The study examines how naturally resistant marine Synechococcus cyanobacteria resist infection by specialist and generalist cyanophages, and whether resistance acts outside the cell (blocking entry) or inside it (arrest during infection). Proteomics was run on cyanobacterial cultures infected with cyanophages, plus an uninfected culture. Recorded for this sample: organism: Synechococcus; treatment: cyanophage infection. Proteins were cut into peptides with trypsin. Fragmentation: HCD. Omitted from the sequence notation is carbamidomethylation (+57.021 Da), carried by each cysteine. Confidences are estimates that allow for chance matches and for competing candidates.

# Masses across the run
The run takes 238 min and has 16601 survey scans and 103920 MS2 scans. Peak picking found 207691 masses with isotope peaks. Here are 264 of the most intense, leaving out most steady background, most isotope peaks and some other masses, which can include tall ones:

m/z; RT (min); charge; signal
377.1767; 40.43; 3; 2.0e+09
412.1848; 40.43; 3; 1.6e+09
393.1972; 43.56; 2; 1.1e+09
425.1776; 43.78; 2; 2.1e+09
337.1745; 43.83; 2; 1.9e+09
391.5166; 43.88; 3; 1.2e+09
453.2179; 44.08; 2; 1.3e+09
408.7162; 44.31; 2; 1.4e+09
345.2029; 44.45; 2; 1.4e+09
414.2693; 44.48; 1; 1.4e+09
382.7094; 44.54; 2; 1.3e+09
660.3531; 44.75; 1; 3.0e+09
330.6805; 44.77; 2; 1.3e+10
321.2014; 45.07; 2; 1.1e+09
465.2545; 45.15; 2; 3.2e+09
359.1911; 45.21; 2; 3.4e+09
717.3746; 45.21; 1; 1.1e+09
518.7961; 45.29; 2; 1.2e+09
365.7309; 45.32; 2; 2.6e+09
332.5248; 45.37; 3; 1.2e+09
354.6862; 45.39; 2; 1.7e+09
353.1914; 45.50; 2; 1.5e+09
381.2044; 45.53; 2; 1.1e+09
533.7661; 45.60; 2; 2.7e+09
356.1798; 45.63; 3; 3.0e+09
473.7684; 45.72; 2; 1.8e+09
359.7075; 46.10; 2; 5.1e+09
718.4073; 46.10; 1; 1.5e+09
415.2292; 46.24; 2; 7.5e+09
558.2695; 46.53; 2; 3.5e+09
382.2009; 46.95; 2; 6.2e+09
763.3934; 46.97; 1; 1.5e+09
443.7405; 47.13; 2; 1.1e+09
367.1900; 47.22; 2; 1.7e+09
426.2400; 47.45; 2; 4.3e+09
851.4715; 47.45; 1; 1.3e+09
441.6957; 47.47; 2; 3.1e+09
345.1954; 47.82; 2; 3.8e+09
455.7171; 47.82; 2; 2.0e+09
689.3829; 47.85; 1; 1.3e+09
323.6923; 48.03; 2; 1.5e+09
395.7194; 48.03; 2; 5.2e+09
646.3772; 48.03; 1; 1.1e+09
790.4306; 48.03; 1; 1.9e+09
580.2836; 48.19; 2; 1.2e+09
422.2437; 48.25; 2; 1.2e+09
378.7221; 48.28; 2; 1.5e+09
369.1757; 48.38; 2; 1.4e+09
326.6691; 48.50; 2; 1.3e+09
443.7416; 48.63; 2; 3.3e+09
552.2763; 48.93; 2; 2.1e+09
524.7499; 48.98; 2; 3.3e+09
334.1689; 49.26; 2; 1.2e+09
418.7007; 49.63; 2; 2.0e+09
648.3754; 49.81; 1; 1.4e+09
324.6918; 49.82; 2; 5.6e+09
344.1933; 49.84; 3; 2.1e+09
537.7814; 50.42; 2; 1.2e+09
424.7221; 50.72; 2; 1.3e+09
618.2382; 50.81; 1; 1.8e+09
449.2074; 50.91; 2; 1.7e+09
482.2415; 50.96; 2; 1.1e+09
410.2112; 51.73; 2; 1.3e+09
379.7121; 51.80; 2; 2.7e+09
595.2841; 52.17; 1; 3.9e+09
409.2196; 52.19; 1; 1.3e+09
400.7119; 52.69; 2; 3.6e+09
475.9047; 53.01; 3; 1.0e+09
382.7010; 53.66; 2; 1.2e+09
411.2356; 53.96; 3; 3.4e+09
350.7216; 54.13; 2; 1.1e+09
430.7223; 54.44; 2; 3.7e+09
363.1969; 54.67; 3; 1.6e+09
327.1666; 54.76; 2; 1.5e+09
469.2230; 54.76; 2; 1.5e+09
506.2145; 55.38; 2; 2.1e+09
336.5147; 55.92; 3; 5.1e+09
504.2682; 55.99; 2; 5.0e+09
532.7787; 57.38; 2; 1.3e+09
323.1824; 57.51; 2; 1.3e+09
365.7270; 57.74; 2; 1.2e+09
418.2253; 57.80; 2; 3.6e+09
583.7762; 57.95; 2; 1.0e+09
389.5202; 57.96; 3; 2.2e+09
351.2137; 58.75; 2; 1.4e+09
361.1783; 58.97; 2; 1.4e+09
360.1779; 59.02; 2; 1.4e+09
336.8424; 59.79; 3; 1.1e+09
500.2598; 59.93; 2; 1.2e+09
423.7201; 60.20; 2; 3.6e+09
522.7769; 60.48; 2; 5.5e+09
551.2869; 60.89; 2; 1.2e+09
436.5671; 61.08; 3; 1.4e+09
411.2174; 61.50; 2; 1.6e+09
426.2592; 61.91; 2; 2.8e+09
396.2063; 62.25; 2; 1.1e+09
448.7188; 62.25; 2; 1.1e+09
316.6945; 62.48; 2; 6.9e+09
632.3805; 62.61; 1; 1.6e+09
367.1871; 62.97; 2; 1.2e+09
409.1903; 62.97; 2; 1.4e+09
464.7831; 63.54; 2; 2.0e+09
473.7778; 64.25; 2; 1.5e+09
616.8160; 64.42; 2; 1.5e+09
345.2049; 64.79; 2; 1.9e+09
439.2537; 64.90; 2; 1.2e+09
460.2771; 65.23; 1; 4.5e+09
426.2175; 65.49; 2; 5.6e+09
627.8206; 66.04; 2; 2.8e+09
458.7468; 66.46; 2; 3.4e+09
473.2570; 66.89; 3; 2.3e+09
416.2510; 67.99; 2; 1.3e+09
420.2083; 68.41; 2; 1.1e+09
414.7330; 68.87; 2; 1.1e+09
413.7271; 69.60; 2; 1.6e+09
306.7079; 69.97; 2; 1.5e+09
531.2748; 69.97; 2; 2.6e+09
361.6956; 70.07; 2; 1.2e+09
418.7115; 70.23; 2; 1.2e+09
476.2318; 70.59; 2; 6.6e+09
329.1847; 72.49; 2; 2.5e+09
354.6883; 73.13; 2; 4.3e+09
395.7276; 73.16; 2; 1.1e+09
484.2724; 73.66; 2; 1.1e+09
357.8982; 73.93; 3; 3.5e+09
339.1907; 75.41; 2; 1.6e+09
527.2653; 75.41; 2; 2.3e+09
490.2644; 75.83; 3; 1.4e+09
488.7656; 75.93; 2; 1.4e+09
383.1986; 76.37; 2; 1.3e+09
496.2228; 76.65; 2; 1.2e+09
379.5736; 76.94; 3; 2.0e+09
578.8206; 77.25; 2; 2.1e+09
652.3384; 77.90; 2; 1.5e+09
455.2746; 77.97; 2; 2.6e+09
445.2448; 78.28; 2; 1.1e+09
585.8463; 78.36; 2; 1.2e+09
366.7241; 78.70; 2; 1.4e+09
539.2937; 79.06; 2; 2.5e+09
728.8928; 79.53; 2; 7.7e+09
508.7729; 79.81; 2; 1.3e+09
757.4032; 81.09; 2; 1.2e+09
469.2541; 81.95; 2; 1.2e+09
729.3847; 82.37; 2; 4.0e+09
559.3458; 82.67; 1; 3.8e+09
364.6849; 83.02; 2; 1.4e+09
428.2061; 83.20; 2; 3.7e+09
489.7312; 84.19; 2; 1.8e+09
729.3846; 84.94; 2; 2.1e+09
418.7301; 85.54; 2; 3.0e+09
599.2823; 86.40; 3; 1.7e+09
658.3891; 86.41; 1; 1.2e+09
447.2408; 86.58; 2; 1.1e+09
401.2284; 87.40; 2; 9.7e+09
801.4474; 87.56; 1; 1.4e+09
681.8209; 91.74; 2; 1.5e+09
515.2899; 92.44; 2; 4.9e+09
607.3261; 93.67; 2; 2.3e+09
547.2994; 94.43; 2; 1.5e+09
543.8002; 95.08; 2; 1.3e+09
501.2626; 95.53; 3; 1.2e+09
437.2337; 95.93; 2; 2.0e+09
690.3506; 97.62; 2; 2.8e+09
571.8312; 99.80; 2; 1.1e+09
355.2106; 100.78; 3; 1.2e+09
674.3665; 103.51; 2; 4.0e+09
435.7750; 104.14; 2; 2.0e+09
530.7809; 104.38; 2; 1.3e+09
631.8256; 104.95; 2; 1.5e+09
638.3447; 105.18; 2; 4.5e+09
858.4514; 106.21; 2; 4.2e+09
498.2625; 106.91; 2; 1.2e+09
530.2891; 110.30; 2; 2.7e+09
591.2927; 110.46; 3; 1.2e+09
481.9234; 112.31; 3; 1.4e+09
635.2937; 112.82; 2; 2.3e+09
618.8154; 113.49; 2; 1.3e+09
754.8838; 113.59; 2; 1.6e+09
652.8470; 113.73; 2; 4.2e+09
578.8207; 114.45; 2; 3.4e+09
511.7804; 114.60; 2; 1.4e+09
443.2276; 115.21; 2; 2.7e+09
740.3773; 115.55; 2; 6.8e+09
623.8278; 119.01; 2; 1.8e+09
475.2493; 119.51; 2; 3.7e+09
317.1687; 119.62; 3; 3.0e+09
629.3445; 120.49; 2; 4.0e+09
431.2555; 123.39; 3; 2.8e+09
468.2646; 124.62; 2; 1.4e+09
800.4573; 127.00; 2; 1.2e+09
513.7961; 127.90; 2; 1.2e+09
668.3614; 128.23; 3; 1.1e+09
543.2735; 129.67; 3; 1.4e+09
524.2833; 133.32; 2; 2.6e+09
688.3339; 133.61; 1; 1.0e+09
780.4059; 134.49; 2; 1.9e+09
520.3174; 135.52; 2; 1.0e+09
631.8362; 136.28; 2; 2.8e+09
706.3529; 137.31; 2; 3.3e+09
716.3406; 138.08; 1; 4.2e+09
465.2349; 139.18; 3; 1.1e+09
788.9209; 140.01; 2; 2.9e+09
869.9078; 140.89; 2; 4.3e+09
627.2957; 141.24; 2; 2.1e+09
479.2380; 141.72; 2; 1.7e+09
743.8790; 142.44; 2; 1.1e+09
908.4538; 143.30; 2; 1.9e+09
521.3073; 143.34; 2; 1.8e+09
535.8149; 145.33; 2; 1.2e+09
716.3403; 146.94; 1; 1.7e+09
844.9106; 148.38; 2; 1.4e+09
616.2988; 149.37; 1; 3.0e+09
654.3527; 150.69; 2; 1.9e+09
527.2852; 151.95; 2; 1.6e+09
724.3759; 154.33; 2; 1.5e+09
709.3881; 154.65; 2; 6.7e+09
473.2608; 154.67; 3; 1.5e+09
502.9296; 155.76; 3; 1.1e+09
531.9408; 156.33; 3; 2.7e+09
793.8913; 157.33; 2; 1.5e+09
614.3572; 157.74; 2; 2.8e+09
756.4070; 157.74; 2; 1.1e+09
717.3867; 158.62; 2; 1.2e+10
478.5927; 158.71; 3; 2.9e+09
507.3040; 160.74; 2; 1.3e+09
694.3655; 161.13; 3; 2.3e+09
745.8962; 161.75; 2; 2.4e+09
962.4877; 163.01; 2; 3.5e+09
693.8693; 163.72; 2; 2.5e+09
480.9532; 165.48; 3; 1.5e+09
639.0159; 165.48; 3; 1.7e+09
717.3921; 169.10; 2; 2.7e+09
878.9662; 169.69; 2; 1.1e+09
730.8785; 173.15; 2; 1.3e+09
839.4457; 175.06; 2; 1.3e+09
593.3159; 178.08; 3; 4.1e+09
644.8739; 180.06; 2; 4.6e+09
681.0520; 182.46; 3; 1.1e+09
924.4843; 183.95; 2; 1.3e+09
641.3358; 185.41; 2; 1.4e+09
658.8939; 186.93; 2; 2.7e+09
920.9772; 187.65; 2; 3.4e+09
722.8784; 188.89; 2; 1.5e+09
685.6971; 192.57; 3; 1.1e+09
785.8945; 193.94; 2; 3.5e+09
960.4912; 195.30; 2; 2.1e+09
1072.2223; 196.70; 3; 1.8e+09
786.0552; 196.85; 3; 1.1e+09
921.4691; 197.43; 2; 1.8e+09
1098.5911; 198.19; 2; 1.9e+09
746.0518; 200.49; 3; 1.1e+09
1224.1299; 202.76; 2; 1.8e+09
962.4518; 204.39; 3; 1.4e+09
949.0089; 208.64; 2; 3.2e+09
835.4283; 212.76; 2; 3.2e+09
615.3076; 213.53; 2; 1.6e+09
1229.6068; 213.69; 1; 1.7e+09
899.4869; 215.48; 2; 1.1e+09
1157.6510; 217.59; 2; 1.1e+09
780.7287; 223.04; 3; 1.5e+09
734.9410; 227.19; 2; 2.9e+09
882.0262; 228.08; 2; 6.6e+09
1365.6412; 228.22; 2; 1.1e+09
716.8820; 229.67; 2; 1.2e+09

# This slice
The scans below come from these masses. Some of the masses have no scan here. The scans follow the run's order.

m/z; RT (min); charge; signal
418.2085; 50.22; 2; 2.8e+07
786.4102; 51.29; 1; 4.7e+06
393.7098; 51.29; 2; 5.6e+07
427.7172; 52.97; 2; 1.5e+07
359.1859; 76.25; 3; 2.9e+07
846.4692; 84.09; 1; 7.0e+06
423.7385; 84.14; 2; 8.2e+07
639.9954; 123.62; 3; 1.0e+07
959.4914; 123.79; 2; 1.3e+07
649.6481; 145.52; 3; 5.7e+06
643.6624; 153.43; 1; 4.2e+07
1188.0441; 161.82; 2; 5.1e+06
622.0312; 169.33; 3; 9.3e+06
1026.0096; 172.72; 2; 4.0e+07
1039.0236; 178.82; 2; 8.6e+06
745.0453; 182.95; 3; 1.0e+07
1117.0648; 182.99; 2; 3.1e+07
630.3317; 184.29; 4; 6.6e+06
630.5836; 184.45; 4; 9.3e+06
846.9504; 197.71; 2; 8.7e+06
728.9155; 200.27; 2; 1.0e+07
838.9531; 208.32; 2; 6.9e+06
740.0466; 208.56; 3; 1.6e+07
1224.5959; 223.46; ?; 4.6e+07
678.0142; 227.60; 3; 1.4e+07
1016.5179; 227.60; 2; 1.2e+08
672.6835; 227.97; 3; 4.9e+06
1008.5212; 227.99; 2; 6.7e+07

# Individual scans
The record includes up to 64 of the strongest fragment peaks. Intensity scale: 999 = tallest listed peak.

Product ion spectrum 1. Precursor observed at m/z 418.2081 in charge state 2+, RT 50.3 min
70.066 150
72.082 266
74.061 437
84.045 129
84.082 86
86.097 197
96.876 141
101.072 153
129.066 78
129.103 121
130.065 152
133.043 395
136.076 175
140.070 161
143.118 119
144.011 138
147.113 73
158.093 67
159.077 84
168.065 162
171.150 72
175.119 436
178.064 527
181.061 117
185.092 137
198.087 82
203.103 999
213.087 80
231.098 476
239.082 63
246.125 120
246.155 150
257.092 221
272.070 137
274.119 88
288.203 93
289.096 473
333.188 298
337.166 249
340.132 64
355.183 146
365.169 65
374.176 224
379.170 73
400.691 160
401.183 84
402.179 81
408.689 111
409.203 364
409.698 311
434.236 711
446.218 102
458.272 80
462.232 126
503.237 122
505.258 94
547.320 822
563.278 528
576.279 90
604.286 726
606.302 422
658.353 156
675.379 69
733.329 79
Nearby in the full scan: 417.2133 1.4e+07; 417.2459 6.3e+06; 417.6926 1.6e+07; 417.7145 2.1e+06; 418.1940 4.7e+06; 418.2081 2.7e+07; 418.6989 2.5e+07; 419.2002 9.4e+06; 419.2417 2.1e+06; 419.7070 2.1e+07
Proposed sequence: CQLTGTR
Est. probability: 99%
Peak labels: T immonium 74.06, Q-NH3 immonium 84.05, L/I immonium 86.10, Q immonium 101.07, a1+ 133.04, y1-NH3+ 158.09, y1+ 175.12, b2-NH3+ 272.07, b2+ 289.10, y3+ 333.19, b3+ 402.18, prec-H2O++ 409.20, prec-NH3++ 409.70, y4+ 434.24, y5+ 547.32, y6-NH3+ 658.35, y6+ 675.38

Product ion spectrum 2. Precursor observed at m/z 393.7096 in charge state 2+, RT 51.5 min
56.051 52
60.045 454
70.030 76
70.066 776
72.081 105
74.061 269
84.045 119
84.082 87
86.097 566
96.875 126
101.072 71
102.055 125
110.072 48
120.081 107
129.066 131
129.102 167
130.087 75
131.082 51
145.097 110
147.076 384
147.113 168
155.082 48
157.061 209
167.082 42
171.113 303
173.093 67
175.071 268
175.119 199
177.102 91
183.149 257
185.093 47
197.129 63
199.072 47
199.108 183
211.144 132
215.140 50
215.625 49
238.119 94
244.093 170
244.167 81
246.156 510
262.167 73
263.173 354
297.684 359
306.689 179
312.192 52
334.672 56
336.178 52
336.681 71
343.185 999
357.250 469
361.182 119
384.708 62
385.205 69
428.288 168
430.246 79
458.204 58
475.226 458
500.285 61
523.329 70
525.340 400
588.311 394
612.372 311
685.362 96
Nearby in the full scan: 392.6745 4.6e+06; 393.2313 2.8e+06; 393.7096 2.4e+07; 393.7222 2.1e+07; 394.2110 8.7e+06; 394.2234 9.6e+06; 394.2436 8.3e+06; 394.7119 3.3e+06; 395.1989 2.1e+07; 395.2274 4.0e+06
Proposed sequence: TPLNN[+0.9840]AR
Est. probability: 98%
Peak labels: P immonium 70.07, a1+ 74.06, L/I immonium 86.10, a2+ 171.11, y1+ 175.12, internal PL-CO 183.15, b2+ 199.11, internal PL 211.14, y4++ 238.12, y2+ 246.16, b3+ 312.19, y6-NH3++ 334.67, y6++ 343.19, y3+ 361.18, y4-NH3+ 458.20, y4+ 475.23, y5+ 588.31, y6+ 685.36

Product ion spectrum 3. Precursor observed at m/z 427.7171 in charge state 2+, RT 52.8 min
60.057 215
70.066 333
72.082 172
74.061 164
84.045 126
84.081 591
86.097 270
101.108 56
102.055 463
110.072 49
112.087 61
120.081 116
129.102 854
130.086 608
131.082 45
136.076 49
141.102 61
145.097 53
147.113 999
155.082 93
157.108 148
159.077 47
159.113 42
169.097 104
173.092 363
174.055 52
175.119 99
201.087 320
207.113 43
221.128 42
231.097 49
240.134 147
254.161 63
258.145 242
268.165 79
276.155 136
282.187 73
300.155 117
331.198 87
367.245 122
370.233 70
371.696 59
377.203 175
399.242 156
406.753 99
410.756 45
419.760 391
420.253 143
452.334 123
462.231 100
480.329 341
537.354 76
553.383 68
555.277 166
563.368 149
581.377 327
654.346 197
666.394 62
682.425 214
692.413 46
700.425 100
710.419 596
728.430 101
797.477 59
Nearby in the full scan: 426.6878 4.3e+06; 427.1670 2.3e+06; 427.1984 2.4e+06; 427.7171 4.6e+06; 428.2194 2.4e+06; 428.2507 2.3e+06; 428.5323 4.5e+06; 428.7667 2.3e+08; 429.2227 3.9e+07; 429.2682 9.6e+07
Proposed sequence: AEVGTSYK
Est. probability: 85%
Peak labels: V immonium 72.08, T immonium 74.06, E-H2O immonium 84.05, K-NH3 immonium 84.08, K immonium 101.11, E immonium 102.06, y1-H2O+ 129.10, y1-NH3+ 130.09, Y immonium 136.08, y1+ 147.11, a2+ 173.09, b2+ 201.09, internal VGT-H2O 240.13, internal VGT 258.15, b3+ 300.16, y5+ 555.28, y6+ 654.35

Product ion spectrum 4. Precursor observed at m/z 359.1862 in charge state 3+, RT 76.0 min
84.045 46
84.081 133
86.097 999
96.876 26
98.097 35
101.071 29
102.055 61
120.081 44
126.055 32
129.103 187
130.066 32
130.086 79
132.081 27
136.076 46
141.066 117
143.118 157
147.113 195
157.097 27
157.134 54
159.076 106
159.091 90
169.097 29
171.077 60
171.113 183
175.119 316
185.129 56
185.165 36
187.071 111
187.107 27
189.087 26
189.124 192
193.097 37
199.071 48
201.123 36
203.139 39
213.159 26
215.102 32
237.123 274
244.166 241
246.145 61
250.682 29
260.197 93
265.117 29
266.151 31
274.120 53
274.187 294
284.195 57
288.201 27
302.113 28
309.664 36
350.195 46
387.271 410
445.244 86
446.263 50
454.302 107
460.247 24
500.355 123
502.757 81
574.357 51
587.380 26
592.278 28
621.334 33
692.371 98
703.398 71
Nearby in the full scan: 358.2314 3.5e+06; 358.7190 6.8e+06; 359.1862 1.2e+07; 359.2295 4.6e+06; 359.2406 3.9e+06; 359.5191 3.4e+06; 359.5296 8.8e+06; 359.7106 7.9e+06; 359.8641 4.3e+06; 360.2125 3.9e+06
Proposed sequence: ADWEKGEIK
Est. probability: 99%
Peak labels: E-H2O immonium 84.05, K-NH3 immonium 84.08, L/I immonium 86.10, E immonium 102.06, y1-H2O+ 129.10, y1-NH3+ 130.09, y1+ 147.11, a2+ 159.08, W immonium 159.09, b2+ 187.07, y2+ 260.20, y7++ 445.24, y4+ 446.26, y8++ 502.76, y5+ 574.36, y6+ 703.40

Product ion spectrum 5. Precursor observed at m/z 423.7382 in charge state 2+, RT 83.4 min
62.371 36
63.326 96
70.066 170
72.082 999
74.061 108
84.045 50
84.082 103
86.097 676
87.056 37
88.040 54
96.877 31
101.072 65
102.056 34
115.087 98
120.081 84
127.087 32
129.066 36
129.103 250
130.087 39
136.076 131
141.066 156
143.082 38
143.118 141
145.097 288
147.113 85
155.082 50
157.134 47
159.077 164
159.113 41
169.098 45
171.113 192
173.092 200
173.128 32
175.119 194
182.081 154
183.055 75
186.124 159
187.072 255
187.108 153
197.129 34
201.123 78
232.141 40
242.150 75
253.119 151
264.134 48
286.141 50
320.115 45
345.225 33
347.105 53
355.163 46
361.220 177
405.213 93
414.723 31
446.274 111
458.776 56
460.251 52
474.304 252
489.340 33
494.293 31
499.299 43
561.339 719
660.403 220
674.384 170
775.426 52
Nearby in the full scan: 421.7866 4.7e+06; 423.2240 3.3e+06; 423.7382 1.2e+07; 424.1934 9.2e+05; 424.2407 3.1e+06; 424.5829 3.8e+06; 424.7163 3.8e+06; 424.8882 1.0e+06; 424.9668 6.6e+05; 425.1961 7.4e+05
Proposed sequence: ADVSLSVR
Est. probability: 99%
Peak labels: V immonium 72.08, L/I immonium 86.10, D immonium 88.04, a2+ 159.08, internal VS-CO 159.11, internal VS-H2O 169.10, internal SL-CO 173.13, y1+ 175.12, b2+ 187.07, internal VS 187.11, internal SL 201.12, b3+ 286.14, b4-H2O+ 355.16, y3+ 361.22, y4+ 474.30, y5+ 561.34, y6+ 660.40, y7+ 775.43

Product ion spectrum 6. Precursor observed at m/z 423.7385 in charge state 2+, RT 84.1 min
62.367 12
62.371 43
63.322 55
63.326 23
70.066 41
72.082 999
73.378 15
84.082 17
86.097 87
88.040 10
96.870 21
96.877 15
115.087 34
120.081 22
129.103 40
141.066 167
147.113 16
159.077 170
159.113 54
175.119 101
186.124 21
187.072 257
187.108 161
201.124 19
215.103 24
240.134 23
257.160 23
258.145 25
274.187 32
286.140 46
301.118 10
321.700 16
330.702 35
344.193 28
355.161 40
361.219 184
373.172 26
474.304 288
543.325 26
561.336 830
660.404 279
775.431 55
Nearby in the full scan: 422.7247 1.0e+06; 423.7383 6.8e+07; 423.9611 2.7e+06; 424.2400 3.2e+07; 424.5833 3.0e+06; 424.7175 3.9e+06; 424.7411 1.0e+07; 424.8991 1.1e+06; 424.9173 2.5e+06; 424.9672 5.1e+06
The same precursor as scan 5. The peaks in common include that scan's b2+, b3+, y1+, y3+, y4+, y5+, y6+ and y7+.
Proposed sequence: ADVSLSVR
Est. probability: 99%
Peak labels: V immonium 72.08, L/I immonium 86.10, D immonium 88.04, a2+ 159.08, internal VS-CO 159.11, y1+ 175.12, b2+ 187.07, internal VS 187.11, internal SL 201.12, internal DV 215.10, y2-NH3+ 257.16, a3+ 258.15, y2+ 274.19, b3+ 286.14, y6-H2O++ 321.70, y6++ 330.70, y3-NH3+ 344.19, b4-H2O+ 355.16, y3+ 361.22, b4+ 373.17, y4+ 474.30, y5-H2O+ 543.33, y5+ 561.34, y6+ 660.40, y7+ 775.43

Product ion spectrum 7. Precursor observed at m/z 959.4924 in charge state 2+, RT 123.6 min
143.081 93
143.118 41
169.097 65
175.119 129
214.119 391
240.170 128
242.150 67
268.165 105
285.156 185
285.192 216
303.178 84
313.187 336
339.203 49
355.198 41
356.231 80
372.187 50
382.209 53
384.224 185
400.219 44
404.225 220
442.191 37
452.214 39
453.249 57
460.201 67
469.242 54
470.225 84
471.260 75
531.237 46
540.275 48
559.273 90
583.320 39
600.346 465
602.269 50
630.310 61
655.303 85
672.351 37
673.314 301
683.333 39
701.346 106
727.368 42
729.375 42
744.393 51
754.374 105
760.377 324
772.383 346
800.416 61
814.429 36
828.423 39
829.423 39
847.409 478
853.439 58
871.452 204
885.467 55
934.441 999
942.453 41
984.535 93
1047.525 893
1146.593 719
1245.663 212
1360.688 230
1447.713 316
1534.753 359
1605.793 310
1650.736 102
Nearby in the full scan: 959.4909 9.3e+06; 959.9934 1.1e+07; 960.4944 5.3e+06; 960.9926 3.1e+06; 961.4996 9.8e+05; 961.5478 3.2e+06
Proposed sequence: AAAVASSDVVLSSCPVTQR
Est. probability: 99%
Peak labels: b2+ 143.08, y1+ 175.12, b3+ 214.12, internal AAV 242.15, a4+ 285.19, y2+ 303.18, b4+ 313.19, a5+ 356.23, b5+ 384.22, y3+ 404.23, b6-H2O+ 453.25, b6+ 471.26, b7-H2O+ 540.28, y5-NH3+ 583.32, y5+ 600.35, b8-H2O+ 655.30, b8+ 673.31, a9+ 744.39, b9-H2O+ 754.37, y6+ 760.38, b9+ 772.38, y7+ 847.41, b10-H2O+ 853.44, b10+ 871.45, y8+ 934.44, b11+ 984.54, y9+ 1047.53, y10+ 1146.59, y11+ 1245.66, y12+ 1360.69, y13+ 1447.71, y14+ 1534.75, y15+ 1605.79

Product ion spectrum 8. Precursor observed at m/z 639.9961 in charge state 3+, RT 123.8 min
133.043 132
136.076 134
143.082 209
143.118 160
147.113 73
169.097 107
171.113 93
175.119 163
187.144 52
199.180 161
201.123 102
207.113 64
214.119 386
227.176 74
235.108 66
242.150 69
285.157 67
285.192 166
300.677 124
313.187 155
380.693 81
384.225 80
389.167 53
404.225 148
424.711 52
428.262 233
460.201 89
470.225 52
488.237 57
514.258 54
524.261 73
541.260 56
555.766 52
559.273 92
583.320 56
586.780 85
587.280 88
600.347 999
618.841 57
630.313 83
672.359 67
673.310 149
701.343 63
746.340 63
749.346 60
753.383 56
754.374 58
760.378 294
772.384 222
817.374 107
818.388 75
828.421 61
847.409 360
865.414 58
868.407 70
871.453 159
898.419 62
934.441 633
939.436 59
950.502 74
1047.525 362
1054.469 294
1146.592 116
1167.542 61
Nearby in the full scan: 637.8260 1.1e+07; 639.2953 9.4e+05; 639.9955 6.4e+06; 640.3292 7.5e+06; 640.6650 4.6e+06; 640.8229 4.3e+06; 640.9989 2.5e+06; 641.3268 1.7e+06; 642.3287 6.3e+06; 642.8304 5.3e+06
Same neutral mass as scan 7, in a different charge state and at about the same time. The peaks in common include that scan's y1+, y3+, y5+, y6+, y7+, y8+, y9+ and y10+.
Proposed sequence: AAAVASSDVVLSSCPVTQR
Est. probability: 99%
Peak labels: C(cam) immonium 133.04, b2+ 143.08, internal AV-CO 143.12, internal AV 171.11, y1+ 175.12, internal LS 201.12, b3+ 214.12, internal AAV 242.15, a4+ 285.19, y5++ 300.68, b4+ 313.19, y6++ 380.69, b5+ 384.23, internal SSDV 389.17, y3+ 404.23, y9++ 524.26, y5-NH3+ 583.32, y5+ 600.35, b8+ 673.31, b9-H2O+ 754.37, y6+ 760.38, b9+ 772.38, y7+ 847.41, b10+ 871.45, y8+ 934.44, y9+ 1047.53, y10+ 1146.59

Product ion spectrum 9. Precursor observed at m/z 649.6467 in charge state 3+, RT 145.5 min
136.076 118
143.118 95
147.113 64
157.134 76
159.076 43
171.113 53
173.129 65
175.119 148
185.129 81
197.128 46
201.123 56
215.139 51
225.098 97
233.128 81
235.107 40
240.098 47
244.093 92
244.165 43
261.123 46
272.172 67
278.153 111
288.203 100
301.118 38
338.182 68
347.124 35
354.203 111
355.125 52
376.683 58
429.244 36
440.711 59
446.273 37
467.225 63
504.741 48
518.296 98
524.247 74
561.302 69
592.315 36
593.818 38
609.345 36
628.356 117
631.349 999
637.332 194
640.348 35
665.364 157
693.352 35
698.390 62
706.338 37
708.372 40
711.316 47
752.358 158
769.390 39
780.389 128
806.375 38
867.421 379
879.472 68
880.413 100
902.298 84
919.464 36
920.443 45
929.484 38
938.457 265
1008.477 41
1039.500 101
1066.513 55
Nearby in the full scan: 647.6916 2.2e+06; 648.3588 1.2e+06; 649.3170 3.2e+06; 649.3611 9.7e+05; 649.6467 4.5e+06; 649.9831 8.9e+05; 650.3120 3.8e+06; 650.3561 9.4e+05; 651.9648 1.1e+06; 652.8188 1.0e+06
Proposed sequence: SHLEGLDQQASDFTELR selected as M+1
Est. probability: 99%
Peak labels: y1+ 175.12, b2+ 225.10, y2+ 288.20, b3+ 338.18, b7++ 376.68, b8++ 440.71, b4+ 467.23, b9++ 504.74, y4+ 518.30, b5+ 524.25, b6+ 637.33, y5+ 665.36, b7+ 752.36, y6+ 780.39, y7+ 867.42, b8+ 880.41, y8-H2O+ 920.44, y8+ 938.46, b9+ 1008.48, y9+ 1066.51

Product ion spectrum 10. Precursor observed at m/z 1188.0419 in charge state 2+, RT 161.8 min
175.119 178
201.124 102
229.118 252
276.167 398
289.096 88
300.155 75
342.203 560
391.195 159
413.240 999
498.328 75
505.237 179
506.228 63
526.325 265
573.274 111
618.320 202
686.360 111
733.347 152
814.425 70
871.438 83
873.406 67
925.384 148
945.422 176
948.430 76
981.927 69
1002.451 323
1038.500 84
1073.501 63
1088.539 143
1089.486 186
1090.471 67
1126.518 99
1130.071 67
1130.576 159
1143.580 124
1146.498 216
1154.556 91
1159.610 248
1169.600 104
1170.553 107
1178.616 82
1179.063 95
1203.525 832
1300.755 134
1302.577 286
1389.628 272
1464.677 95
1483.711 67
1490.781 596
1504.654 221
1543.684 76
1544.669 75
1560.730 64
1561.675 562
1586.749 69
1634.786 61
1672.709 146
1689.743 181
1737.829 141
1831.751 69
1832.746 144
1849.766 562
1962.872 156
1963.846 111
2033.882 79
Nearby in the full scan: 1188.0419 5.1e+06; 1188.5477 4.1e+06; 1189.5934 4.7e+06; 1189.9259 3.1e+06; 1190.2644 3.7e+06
Proposed sequence: DLLAICQGN[+0.9840]SVGGSGPDDLNDTR
Est. probability: 99%
Peak labels: y1+ 175.12, a2+ 201.12, b2+ 229.12, y2+ 276.17, internal CQ 289.10, b3+ 342.20, y3+ 391.20, b4+ 413.24, a5+ 498.33, y4+ 505.24, b5+ 526.33, y5+ 618.32, b6+ 686.36, y6+ 733.35, b8+ 871.44, y18++ 925.38, y8+ 945.42, y19++ 981.93, y9+ 1002.45, b10+ 1073.50, y10+ 1089.49, y11+ 1146.50, b11-H2O+ 1154.56, y12+ 1203.53, y14+ 1389.63, y15+ 1504.65, y16+ 1561.68, y17-NH3+ 1672.71, y17+ 1689.74, y18-H2O+ 1831.75, y18-NH3+ 1832.75, y18+ 1849.77, y20+ 2033.88

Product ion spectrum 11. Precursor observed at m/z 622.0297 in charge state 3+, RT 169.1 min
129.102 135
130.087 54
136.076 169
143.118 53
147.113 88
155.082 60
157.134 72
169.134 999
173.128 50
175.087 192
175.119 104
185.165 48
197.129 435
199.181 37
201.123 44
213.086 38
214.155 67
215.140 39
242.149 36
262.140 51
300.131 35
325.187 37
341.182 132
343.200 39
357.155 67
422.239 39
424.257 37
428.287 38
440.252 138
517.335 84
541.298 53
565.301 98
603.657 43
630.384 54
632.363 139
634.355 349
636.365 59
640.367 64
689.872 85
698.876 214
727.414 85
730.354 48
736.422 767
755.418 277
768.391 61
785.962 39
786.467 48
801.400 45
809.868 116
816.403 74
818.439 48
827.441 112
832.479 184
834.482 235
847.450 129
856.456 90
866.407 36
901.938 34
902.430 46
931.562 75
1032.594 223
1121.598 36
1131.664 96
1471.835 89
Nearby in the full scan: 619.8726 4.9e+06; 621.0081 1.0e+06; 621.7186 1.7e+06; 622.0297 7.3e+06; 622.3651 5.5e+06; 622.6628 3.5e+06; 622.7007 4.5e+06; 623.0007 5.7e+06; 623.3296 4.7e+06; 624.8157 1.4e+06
Proposed sequence: PVPVPDKVTVSLDGLTVK
Est. probability: 99%
Peak labels: y1-H2O+ 129.10, y1-NH3+ 130.09, y1+ 147.11, a2+ 169.13, internal VT-CO 173.13, b2+ 197.13, internal VT 201.12, internal PD 213.09, internal LT 215.14, internal PDK 341.18, internal DKV 343.20, internal KVTV 428.29, internal VPDK 440.25, y5+ 517.34, internal PDKVT 541.30, y12++ 630.38, y6+ 632.36, internal PDKVTV 640.37, y14-H2O++ 727.41, y14++ 736.42, y15++ 785.96, y15++ isotope 786.47, y16++ 834.48, y11+ 1131.66, y14+ 1471.84

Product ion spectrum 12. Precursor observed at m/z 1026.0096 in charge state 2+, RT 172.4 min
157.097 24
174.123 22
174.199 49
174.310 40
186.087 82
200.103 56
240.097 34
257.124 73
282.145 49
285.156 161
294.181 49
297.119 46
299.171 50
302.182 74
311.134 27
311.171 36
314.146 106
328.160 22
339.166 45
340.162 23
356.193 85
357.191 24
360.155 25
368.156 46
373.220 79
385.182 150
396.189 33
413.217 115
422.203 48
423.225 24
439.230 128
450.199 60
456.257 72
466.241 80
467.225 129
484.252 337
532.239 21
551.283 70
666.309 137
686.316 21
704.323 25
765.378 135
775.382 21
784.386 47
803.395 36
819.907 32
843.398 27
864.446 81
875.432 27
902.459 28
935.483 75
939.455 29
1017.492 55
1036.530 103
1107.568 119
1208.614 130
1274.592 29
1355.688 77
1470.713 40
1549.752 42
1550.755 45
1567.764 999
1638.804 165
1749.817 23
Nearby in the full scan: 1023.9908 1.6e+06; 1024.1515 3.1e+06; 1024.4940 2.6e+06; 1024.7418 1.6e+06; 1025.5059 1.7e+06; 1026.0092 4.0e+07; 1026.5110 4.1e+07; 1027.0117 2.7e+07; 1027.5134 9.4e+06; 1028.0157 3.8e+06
Proposed sequence: VGQQAPDFTATAVVDQEFK
Est. probability: 99%
Peak labels: b2+ 157.10, internal GQ 186.09, internal QA 200.10, internal QQ 257.12, b3+ 285.16, y2+ 294.18, internal GQQ 314.15, internal QQA 328.16, internal PDF 360.16, internal GQQA 385.18, b4-NH3+ 396.19, b4+ 413.22, y3+ 423.23, a5+ 456.26, b5-H2O+ 466.24, b5-NH3+ 467.23, b5+ 484.25, internal PDFTA 532.24, y4+ 551.28, y5+ 666.31, y6+ 765.38, y14-H2O++ 775.38, y14++ 784.39, y15++ 819.91, b8+ 843.40, y7+ 864.45, y8+ 935.48, y17-NH3++ 939.46, prec-NH3++ 1017.49, y9+ 1036.53, y10+ 1107.57, y11+ 1208.61, y12+ 1355.69, y13+ 1470.71, y14-H2O+ 1549.75, y14-H2O+ isotope 1550.76, y14+ 1567.76, y15+ 1638.80

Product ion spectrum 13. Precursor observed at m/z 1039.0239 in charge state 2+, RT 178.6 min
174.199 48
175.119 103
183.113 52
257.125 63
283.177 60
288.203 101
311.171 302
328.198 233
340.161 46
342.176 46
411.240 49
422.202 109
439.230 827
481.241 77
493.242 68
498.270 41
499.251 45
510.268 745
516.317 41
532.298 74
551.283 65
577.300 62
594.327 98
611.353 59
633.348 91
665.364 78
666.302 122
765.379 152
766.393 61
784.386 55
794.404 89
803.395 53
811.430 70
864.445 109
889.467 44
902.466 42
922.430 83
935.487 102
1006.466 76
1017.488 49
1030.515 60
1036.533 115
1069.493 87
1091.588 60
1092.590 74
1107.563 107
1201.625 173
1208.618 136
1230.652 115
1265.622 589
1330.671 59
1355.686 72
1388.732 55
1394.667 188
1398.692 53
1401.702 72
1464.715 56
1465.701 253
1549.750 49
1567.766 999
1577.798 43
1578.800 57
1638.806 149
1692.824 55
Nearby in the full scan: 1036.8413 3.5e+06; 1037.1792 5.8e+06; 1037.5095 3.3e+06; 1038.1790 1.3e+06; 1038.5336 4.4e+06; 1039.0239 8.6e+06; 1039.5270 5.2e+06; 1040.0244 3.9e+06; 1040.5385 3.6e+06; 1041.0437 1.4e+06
Compared with scan 12, the neutral mass is about 26.03 Da heavier. The peaks in common include scan 12's y8+, y9+, y10+, y11+, y12+, y14+, y14++ and y15+. Moved by the same mass: that scan's b5+ to 510.27.
Proposed sequence: [+26.0157]-VGQQAPDFTATAVVDQEFK
Est. probability: 85%
Peak labels: b2+ 183.11, internal QQ 257.13, a3+ 283.18, b3+ 311.17, b4-NH3+ 422.20, b4+ 439.23, b5-NH3+ 493.24, b5+ 510.27, y4+ 551.28, y6+ 765.38, y14++ 784.39, y7+ 864.45, y8+ 935.49, y9+ 1036.53, y10+ 1107.56, y11+ 1208.62, y12+ 1355.69, y14-H2O+ 1549.75, y14+ 1567.77, y15+ 1638.81

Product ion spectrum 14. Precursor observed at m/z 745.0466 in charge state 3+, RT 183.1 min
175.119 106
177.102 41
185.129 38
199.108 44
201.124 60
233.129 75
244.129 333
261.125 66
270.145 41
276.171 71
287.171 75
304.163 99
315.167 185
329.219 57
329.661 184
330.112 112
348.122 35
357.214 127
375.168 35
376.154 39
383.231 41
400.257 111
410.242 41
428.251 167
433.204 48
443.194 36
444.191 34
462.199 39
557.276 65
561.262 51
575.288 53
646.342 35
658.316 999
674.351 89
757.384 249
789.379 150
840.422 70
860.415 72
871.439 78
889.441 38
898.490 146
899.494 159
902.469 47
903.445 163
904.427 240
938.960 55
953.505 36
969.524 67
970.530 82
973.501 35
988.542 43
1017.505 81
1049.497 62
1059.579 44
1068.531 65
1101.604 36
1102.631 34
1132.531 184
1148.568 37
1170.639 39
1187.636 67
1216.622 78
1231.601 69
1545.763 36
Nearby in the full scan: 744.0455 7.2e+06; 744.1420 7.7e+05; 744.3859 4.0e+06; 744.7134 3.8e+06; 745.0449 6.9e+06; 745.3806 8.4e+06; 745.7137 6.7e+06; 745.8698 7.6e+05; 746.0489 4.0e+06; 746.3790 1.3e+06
Proposed sequence: SGVIAPYGGSLVDLM[+15.9949]VPQEER
Est. probability: 99%
Peak labels: y1+ 175.12, internal IA 185.13, internal SL 201.12, internal PY-CO 233.13, b3+ 244.13, internal PY 261.13, y2+ 304.16, internal GGSL 315.17, a4+ 329.22, y5++ 329.66, b4+ 357.21, internal PYGG 375.17, internal DLM[+15.9949] 376.15, a5+ 400.26, b5-H2O+ 410.24, b5+ 428.25, y3+ 433.20, internal PYGGS 462.20, y4+ 561.26, y5+ 658.32, y6+ 757.38, y7-CH4SO+ 840.42, b10-H2O+ 871.44, b10+ 889.44, y16++ 903.45, y7+ 904.43, y17++ 938.96, y8-CH4SO+ 953.51, y8+ 1017.51, y9-CH4SO+ 1068.53, b12+ 1101.60, y9+ 1132.53, b13+ 1216.62, y10+ 1231.60, y14+ 1545.76

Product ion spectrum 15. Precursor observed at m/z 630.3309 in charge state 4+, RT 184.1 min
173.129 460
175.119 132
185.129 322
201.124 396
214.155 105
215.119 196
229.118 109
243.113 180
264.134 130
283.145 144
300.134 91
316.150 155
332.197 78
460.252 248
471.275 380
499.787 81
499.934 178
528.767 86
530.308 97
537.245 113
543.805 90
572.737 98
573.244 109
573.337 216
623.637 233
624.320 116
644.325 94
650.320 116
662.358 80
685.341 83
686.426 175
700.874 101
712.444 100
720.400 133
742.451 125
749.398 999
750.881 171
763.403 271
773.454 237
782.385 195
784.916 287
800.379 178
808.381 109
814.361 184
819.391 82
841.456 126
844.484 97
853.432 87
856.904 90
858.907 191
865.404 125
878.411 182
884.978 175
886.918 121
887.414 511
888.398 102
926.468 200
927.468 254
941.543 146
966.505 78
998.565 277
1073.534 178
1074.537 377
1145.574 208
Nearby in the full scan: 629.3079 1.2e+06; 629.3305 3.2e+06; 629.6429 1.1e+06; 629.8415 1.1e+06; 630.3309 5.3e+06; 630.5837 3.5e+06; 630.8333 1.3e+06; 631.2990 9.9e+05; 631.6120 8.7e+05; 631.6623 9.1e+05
Proposed sequence: SLDISAYSLAPLCAHAKPLFSEK
Est. probability: 90%
Peak labels: a2+ 173.13, b2+ 201.12, b3+ 316.15, y13+++ 499.93, y11++ 644.33, y12++ 700.87, y6+ 720.40, y13++ 749.40, y14++ 784.92, b8-H2O+ 819.39, y15++ 841.46, y16++ 884.98, y17++ 966.51

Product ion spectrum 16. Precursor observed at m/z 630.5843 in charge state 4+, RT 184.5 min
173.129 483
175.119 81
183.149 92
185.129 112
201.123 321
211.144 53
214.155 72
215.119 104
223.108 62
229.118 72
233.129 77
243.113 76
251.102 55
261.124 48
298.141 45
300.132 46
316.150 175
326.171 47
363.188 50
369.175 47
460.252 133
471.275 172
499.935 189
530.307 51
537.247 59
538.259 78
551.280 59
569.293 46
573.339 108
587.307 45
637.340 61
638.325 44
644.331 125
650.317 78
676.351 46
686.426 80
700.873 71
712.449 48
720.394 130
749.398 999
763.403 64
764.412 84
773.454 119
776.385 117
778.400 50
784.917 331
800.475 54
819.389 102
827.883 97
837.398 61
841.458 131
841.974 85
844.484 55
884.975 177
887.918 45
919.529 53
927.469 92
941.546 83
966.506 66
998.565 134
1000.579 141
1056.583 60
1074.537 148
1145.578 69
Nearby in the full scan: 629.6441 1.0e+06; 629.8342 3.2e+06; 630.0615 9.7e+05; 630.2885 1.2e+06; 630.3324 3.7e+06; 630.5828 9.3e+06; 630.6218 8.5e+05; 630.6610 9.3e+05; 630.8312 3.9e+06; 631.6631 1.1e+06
Proposed sequence: SLDISAYSLAPLCAHAKPLFSEK selected as M+1
Est. probability: 99%
Peak labels: a2+ 173.13, internal PL-CO 183.15, internal LA 185.13, b2+ 201.12, internal PL 211.14, internal YS-CO 223.11, internal LD 229.12, internal YS 251.10, b3-H2O+ 298.14, b3+ 316.15, y3+ 363.19, y13+++ 499.94, b6-H2O+ 569.29, b6+ 587.31, y11++ 644.33, y12++ 700.87, y6+ 720.39, y13++ 749.40, y14++ 784.92, b8-H2O+ 819.39, b8+ 837.40, y15++ 841.46, y16++ 884.98, y8+ 919.53, y17++ 966.51, y9+ 1056.58

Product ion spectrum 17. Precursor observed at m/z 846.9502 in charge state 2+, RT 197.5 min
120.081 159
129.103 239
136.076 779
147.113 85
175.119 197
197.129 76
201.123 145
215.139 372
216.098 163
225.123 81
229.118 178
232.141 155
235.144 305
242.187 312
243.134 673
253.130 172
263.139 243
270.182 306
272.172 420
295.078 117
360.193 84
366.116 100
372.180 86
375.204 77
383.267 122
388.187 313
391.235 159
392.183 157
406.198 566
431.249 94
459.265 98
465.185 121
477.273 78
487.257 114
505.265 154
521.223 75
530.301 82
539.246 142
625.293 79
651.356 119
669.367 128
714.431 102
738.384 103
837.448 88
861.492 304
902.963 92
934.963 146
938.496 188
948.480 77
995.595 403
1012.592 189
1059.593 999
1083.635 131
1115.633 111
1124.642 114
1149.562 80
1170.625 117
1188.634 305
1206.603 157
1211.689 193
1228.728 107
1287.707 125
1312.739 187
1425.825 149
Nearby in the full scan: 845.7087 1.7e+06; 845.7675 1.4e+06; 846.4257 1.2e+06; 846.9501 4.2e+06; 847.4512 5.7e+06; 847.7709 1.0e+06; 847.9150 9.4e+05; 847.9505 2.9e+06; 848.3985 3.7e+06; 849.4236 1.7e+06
Proposed sequence: ELYVEPTPIM[+15.9949]LPFK
Est. probability: 99%
Peak labels: F immonium 120.08, y1-H2O+ 129.10, Y immonium 136.08, y1+ 147.11, internal VE-CO 201.12, a2+ 215.14, b2-H2O+ 225.12, internal VE 229.12, internal YV-CO 235.14, b2+ 243.13, internal YV 263.14, b3-H2O+ 388.19, y3+ 391.24, internal YVE 392.18, b3+ 406.20, y7++ 431.25, a4+ 477.27, b4-H2O+ 487.26, b4+ 505.27, y9++ 530.30, y5+ 651.36, internal PTPIM[+15.9949]L 669.37, y7+ 861.49, y9-CH4SO+ 995.60, y9+ 1059.59, y10-CH4SO+ 1124.64, y10-H2O+ 1170.63, y10+ 1188.63, y11+ 1287.71

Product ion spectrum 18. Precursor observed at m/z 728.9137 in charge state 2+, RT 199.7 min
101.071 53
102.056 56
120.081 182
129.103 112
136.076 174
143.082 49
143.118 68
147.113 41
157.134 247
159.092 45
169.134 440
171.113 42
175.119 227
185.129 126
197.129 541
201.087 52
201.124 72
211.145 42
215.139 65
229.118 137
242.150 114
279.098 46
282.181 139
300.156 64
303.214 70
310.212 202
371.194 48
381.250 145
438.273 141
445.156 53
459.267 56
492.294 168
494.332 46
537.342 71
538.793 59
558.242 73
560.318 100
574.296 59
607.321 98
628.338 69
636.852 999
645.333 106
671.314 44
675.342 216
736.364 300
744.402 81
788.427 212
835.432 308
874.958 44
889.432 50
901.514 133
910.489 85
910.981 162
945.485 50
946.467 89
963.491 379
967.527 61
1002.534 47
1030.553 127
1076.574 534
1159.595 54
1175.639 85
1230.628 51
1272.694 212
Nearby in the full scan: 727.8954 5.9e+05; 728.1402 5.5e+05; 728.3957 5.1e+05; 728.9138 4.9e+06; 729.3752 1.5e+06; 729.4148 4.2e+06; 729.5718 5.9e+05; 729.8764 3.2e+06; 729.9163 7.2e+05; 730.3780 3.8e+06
Proposed sequence: ALPVLQVEDGFLR
Est. probability: 99%
Peak labels: Q immonium 101.07, E immonium 102.06, F immonium 120.08, a2+ 157.13, internal PV-CO 169.13, y1+ 175.12, b2+ 185.13, internal PV 197.13, internal LP 211.15, internal LQ 242.15, b3+ 282.18, internal LPV 310.21, b4+ 381.25, internal PVLQ 438.27, y4+ 492.29, b5+ 494.33, internal PVLQV 537.34, y9++ 538.79, y5+ 607.32, y11-NH3++ 628.34, y11++ 636.85, y6+ 736.36, y7+ 835.43, y8-H2O+ 945.49, y8-NH3+ 946.47, y8+ 963.49, y9+ 1076.57, y10+ 1175.64, y11+ 1272.69
Probable second peptide in the scan: IDAEELLDSAINR, 2+, precursor 729.88. Ions: b2+ 229.12, b3+ 300.16, b5+ 558.24, y5+ 560.32, y6+ 675.34, y7+ 788.43, y8+ 901.51, y9+ 1030.55, y10+ 1159.60, y11+ 1230.63

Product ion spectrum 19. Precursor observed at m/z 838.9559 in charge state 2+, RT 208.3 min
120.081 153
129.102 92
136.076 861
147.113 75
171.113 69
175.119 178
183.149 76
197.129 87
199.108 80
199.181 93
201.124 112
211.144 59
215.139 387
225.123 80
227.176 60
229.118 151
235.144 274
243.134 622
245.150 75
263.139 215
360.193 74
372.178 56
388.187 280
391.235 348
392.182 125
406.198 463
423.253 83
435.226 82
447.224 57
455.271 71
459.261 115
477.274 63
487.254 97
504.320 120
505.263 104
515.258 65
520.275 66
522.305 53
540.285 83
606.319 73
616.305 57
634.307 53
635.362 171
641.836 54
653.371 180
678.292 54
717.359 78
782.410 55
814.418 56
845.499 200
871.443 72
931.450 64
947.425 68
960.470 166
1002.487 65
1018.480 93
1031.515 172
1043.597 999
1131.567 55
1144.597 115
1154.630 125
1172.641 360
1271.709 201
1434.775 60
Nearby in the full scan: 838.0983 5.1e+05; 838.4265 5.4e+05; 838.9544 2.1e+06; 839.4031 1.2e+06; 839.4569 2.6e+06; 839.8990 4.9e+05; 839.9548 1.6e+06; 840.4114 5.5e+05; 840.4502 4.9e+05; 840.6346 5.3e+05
Relative to scan 17, this peptide measures about 15.99 Da lighter. Recurring here: that scan's b2+, b3+, b4+, y1+ and y3+. Moved by the same mass, divided by the ion's charge: that scan's y5+ to 635.36, y7+ to 845.50, y7++ to 423.25, y9+ to 1043.60, y9++ to 522.31.
Proposed sequence: ELYVEPTPIMLPFK
Est. probability: 99%
Peak labels: F immonium 120.08, y1-H2O+ 129.10, Y immonium 136.08, y1+ 147.11, internal PT-CO 171.11, internal PI-CO 183.15, internal PT 199.11, internal VE-CO 201.12, internal PI 211.14, a2+ 215.14, b2-H2O+ 225.12, internal VE 229.12, internal YV-CO 235.14, b2+ 243.13, internal YV 263.14, b3-H2O+ 388.19, y3+ 391.24, internal YVE 392.18, b3+ 406.20, y7++ 423.25, internal PIML 455.27, a4+ 477.27, b4-H2O+ 487.25, y4+ 504.32, b4+ 505.26, y9++ 522.31, internal PTPIM 540.29, a5+ 606.32, b5+ 634.31, y5+ 635.36, internal PTPIML 653.37, y7+ 845.50, y9+ 1043.60, y10-H2O+ 1154.63, y10+ 1172.64, y11+ 1271.71, y12+ 1434.78

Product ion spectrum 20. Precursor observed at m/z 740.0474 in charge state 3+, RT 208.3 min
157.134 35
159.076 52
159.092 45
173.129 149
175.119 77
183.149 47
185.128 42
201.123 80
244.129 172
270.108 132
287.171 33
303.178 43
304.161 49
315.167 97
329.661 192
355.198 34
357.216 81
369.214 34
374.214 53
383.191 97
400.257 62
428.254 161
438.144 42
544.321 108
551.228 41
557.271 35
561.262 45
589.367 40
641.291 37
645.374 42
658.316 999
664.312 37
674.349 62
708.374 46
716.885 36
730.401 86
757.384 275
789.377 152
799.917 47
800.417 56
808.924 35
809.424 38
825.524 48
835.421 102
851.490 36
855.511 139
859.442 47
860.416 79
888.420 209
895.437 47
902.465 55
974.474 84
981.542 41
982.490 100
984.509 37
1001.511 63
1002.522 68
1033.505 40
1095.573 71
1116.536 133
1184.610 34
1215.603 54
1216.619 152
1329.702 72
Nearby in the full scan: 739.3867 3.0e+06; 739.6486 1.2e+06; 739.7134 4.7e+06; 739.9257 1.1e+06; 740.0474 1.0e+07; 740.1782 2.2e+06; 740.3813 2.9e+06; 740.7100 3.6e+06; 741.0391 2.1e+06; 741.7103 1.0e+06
Proposed sequence: SGVIAPYGGSLVDLMVPQEER selected as M+1
Est. probability: 99%
Peak labels: internal IA-CO 157.13, internal SL-CO 173.13, y1+ 175.12, internal IA 185.13, internal SL 201.12, b3+ 244.13, y2+ 304.16, internal GGSL 315.17, y5++ 329.66, b4+ 357.22, a5+ 400.26, b5+ 428.25, y4+ 561.26, y5-NH3+ 641.29, y5+ 658.32, y6+ 757.38, y7+ 888.42, y16++ 895.44, b11-H2O+ 984.51, y8+ 1001.51, b11+ 1002.52, y9+ 1116.54, y10+ 1215.60, b13+ 1216.62, b14+ 1329.70

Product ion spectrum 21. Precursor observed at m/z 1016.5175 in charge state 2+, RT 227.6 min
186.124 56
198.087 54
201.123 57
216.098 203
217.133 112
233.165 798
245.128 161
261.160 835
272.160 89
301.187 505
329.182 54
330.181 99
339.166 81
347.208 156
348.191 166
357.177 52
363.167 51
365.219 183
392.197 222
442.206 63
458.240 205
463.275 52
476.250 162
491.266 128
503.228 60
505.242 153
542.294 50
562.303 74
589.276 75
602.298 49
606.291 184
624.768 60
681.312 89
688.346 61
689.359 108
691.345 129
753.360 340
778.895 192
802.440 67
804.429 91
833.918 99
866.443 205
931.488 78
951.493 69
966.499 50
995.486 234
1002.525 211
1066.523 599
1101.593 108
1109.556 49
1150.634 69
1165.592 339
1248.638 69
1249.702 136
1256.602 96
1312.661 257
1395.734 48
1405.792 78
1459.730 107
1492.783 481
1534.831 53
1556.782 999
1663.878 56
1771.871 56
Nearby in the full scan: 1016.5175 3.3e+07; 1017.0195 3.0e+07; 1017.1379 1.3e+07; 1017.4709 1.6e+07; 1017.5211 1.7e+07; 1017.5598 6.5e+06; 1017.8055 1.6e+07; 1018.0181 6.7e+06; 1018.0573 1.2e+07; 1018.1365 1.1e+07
Proposed sequence: FLSQPFFVAEIFTGM[+15.9949]PGK
Est. probability: 99%
Peak labels: y2-H2O+ 186.12, internal SQ-H2O 198.09, internal LS 201.12, internal SQ 216.10, internal PF-CO 217.13, a2+ 233.17, internal PF 245.13, b2+ 261.16, y3+ 301.19, internal LSQ 329.18, b3-H2O+ 330.18, b3+ 348.19, internal PFF 392.20, b4-H2O+ 458.24, b4+ 476.25, internal PFFV 491.27, y5+ 505.24, y6-CH4SO+ 542.29, internal PFFVA 562.30, y6+ 606.29, y7-CH4SO+ 689.36, internal PFFVAE 691.35, y7+ 753.36, y14++ 778.90, y8-CH4SO+ 802.44, y15-H2O++ 833.92, y8+ 866.44, y9-CH4SO+ 931.49, b8+ 966.50, y9+ 995.49, y10-CH4SO+ 1002.53, y10+ 1066.52, y11-CH4SO+ 1101.59, y11+ 1165.59, y12+ 1312.66, y13-CH4SO+ 1395.73, y13+ 1459.73, y14-CH4SO+ 1492.78, y14+ 1556.78, y16+ 1771.87

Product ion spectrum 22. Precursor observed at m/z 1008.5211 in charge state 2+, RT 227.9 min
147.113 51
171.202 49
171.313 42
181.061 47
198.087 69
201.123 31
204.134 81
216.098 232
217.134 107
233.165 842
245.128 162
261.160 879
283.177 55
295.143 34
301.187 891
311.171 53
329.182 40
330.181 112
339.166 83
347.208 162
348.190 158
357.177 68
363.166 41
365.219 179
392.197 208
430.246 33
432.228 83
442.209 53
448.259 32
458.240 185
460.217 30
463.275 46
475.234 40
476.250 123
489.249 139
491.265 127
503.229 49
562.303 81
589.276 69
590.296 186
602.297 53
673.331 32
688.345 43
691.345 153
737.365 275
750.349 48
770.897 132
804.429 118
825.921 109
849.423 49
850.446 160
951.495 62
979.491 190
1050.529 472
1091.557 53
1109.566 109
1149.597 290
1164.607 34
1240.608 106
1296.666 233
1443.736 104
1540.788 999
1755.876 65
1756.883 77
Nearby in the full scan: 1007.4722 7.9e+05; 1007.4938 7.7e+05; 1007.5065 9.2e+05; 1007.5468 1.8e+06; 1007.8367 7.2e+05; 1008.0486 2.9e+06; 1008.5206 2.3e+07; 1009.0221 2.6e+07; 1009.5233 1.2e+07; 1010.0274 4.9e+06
Relative to scan 21, the neutral mass is about 15.99 Da lighter. Shared peaks include that scan's b2+, b3+, b4+ and y3+. Moved by the same mass: scan 21's y5+ to 489.25, y6+ to 590.30, y7+ to 737.37, y8+ to 850.45, y9+ to 979.49.
Proposed sequence: FLSQPFFVAEIFTGMPGK
Est. probability: 99%
Peak labels: y1+ 147.11, internal SQ-H2O 198.09, internal LS 201.12, y2+ 204.13, internal SQ 216.10, internal PF-CO 217.13, a2+ 233.17, internal PF 245.13, b2+ 261.16, y3-H2O+ 283.18, internal FF 295.14, y3+ 301.19, internal LSQ-H2O 311.17, internal LSQ 329.18, b3-H2O+ 330.18, b3+ 348.19, internal PFF 392.20, y4+ 432.23, a4+ 448.26, b4-H2O+ 458.24, internal SQPF 460.22, b4+ 476.25, y5+ 489.25, internal PFFV 491.27, internal PFFVA 562.30, y6+ 590.30, internal PFFVAE 691.35, y7+ 737.37, y14++ 770.90, y15-H2O++ 825.92, b7-H2O+ 849.42, y8+ 850.45, y9+ 979.49, y10+ 1050.53, y11+ 1149.60, y12+ 1296.67, y13+ 1443.74, y14+ 1540.79, y16+ 1755.88, y16+ isotope 1756.88

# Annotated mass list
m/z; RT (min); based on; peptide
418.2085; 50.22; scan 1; CQLTGTR
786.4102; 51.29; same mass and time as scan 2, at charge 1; TPLNN[+0.9840]AR
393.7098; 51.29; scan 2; TPLNN[+0.9840]AR
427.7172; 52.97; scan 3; AEVGTSYK
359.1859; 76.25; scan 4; ADWEKGEIK
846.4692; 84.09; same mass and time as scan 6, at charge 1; ADVSLSVR
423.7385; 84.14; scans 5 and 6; ADVSLSVR
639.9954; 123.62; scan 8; AAAVASSDVVLSSCPVTQR
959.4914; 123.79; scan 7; AAAVASSDVVLSSCPVTQR
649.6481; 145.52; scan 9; SHLEGLDQQASDFTELR selected as M+1
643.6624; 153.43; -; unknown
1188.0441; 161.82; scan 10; DLLAICQGN[+0.9840]SVGGSGPDDLNDTR
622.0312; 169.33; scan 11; PVPVPDKVTVSLDGLTVK
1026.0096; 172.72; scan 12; VGQQAPDFTATAVVDQEFK
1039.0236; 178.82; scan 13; [+26.0157]-VGQQAPDFTATAVVDQEFK
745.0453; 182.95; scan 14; SGVIAPYGGSLVDLM[+15.9949]VPQEER
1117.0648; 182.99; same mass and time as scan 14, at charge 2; SGVIAPYGGSLVDLM[+15.9949]VPQEER
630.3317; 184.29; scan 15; SLDISAYSLAPLCAHAKPLFSEK
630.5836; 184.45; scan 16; SLDISAYSLAPLCAHAKPLFSEK selected as M+1
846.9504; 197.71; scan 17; ELYVEPTPIM[+15.9949]LPFK
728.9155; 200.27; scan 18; ALPVLQVEDGFLR
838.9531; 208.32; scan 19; ELYVEPTPIMLPFK
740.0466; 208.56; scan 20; SGVIAPYGGSLVDLMVPQEER selected as M+1
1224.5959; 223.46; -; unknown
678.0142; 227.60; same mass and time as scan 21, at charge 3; FLSQPFFVAEIFTGM[+15.9949]PGK
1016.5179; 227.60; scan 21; FLSQPFFVAEIFTGM[+15.9949]PGK
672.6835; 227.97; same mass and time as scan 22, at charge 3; FLSQPFFVAEIFTGMPGK
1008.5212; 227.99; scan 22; FLSQPFFVAEIFTGMPGK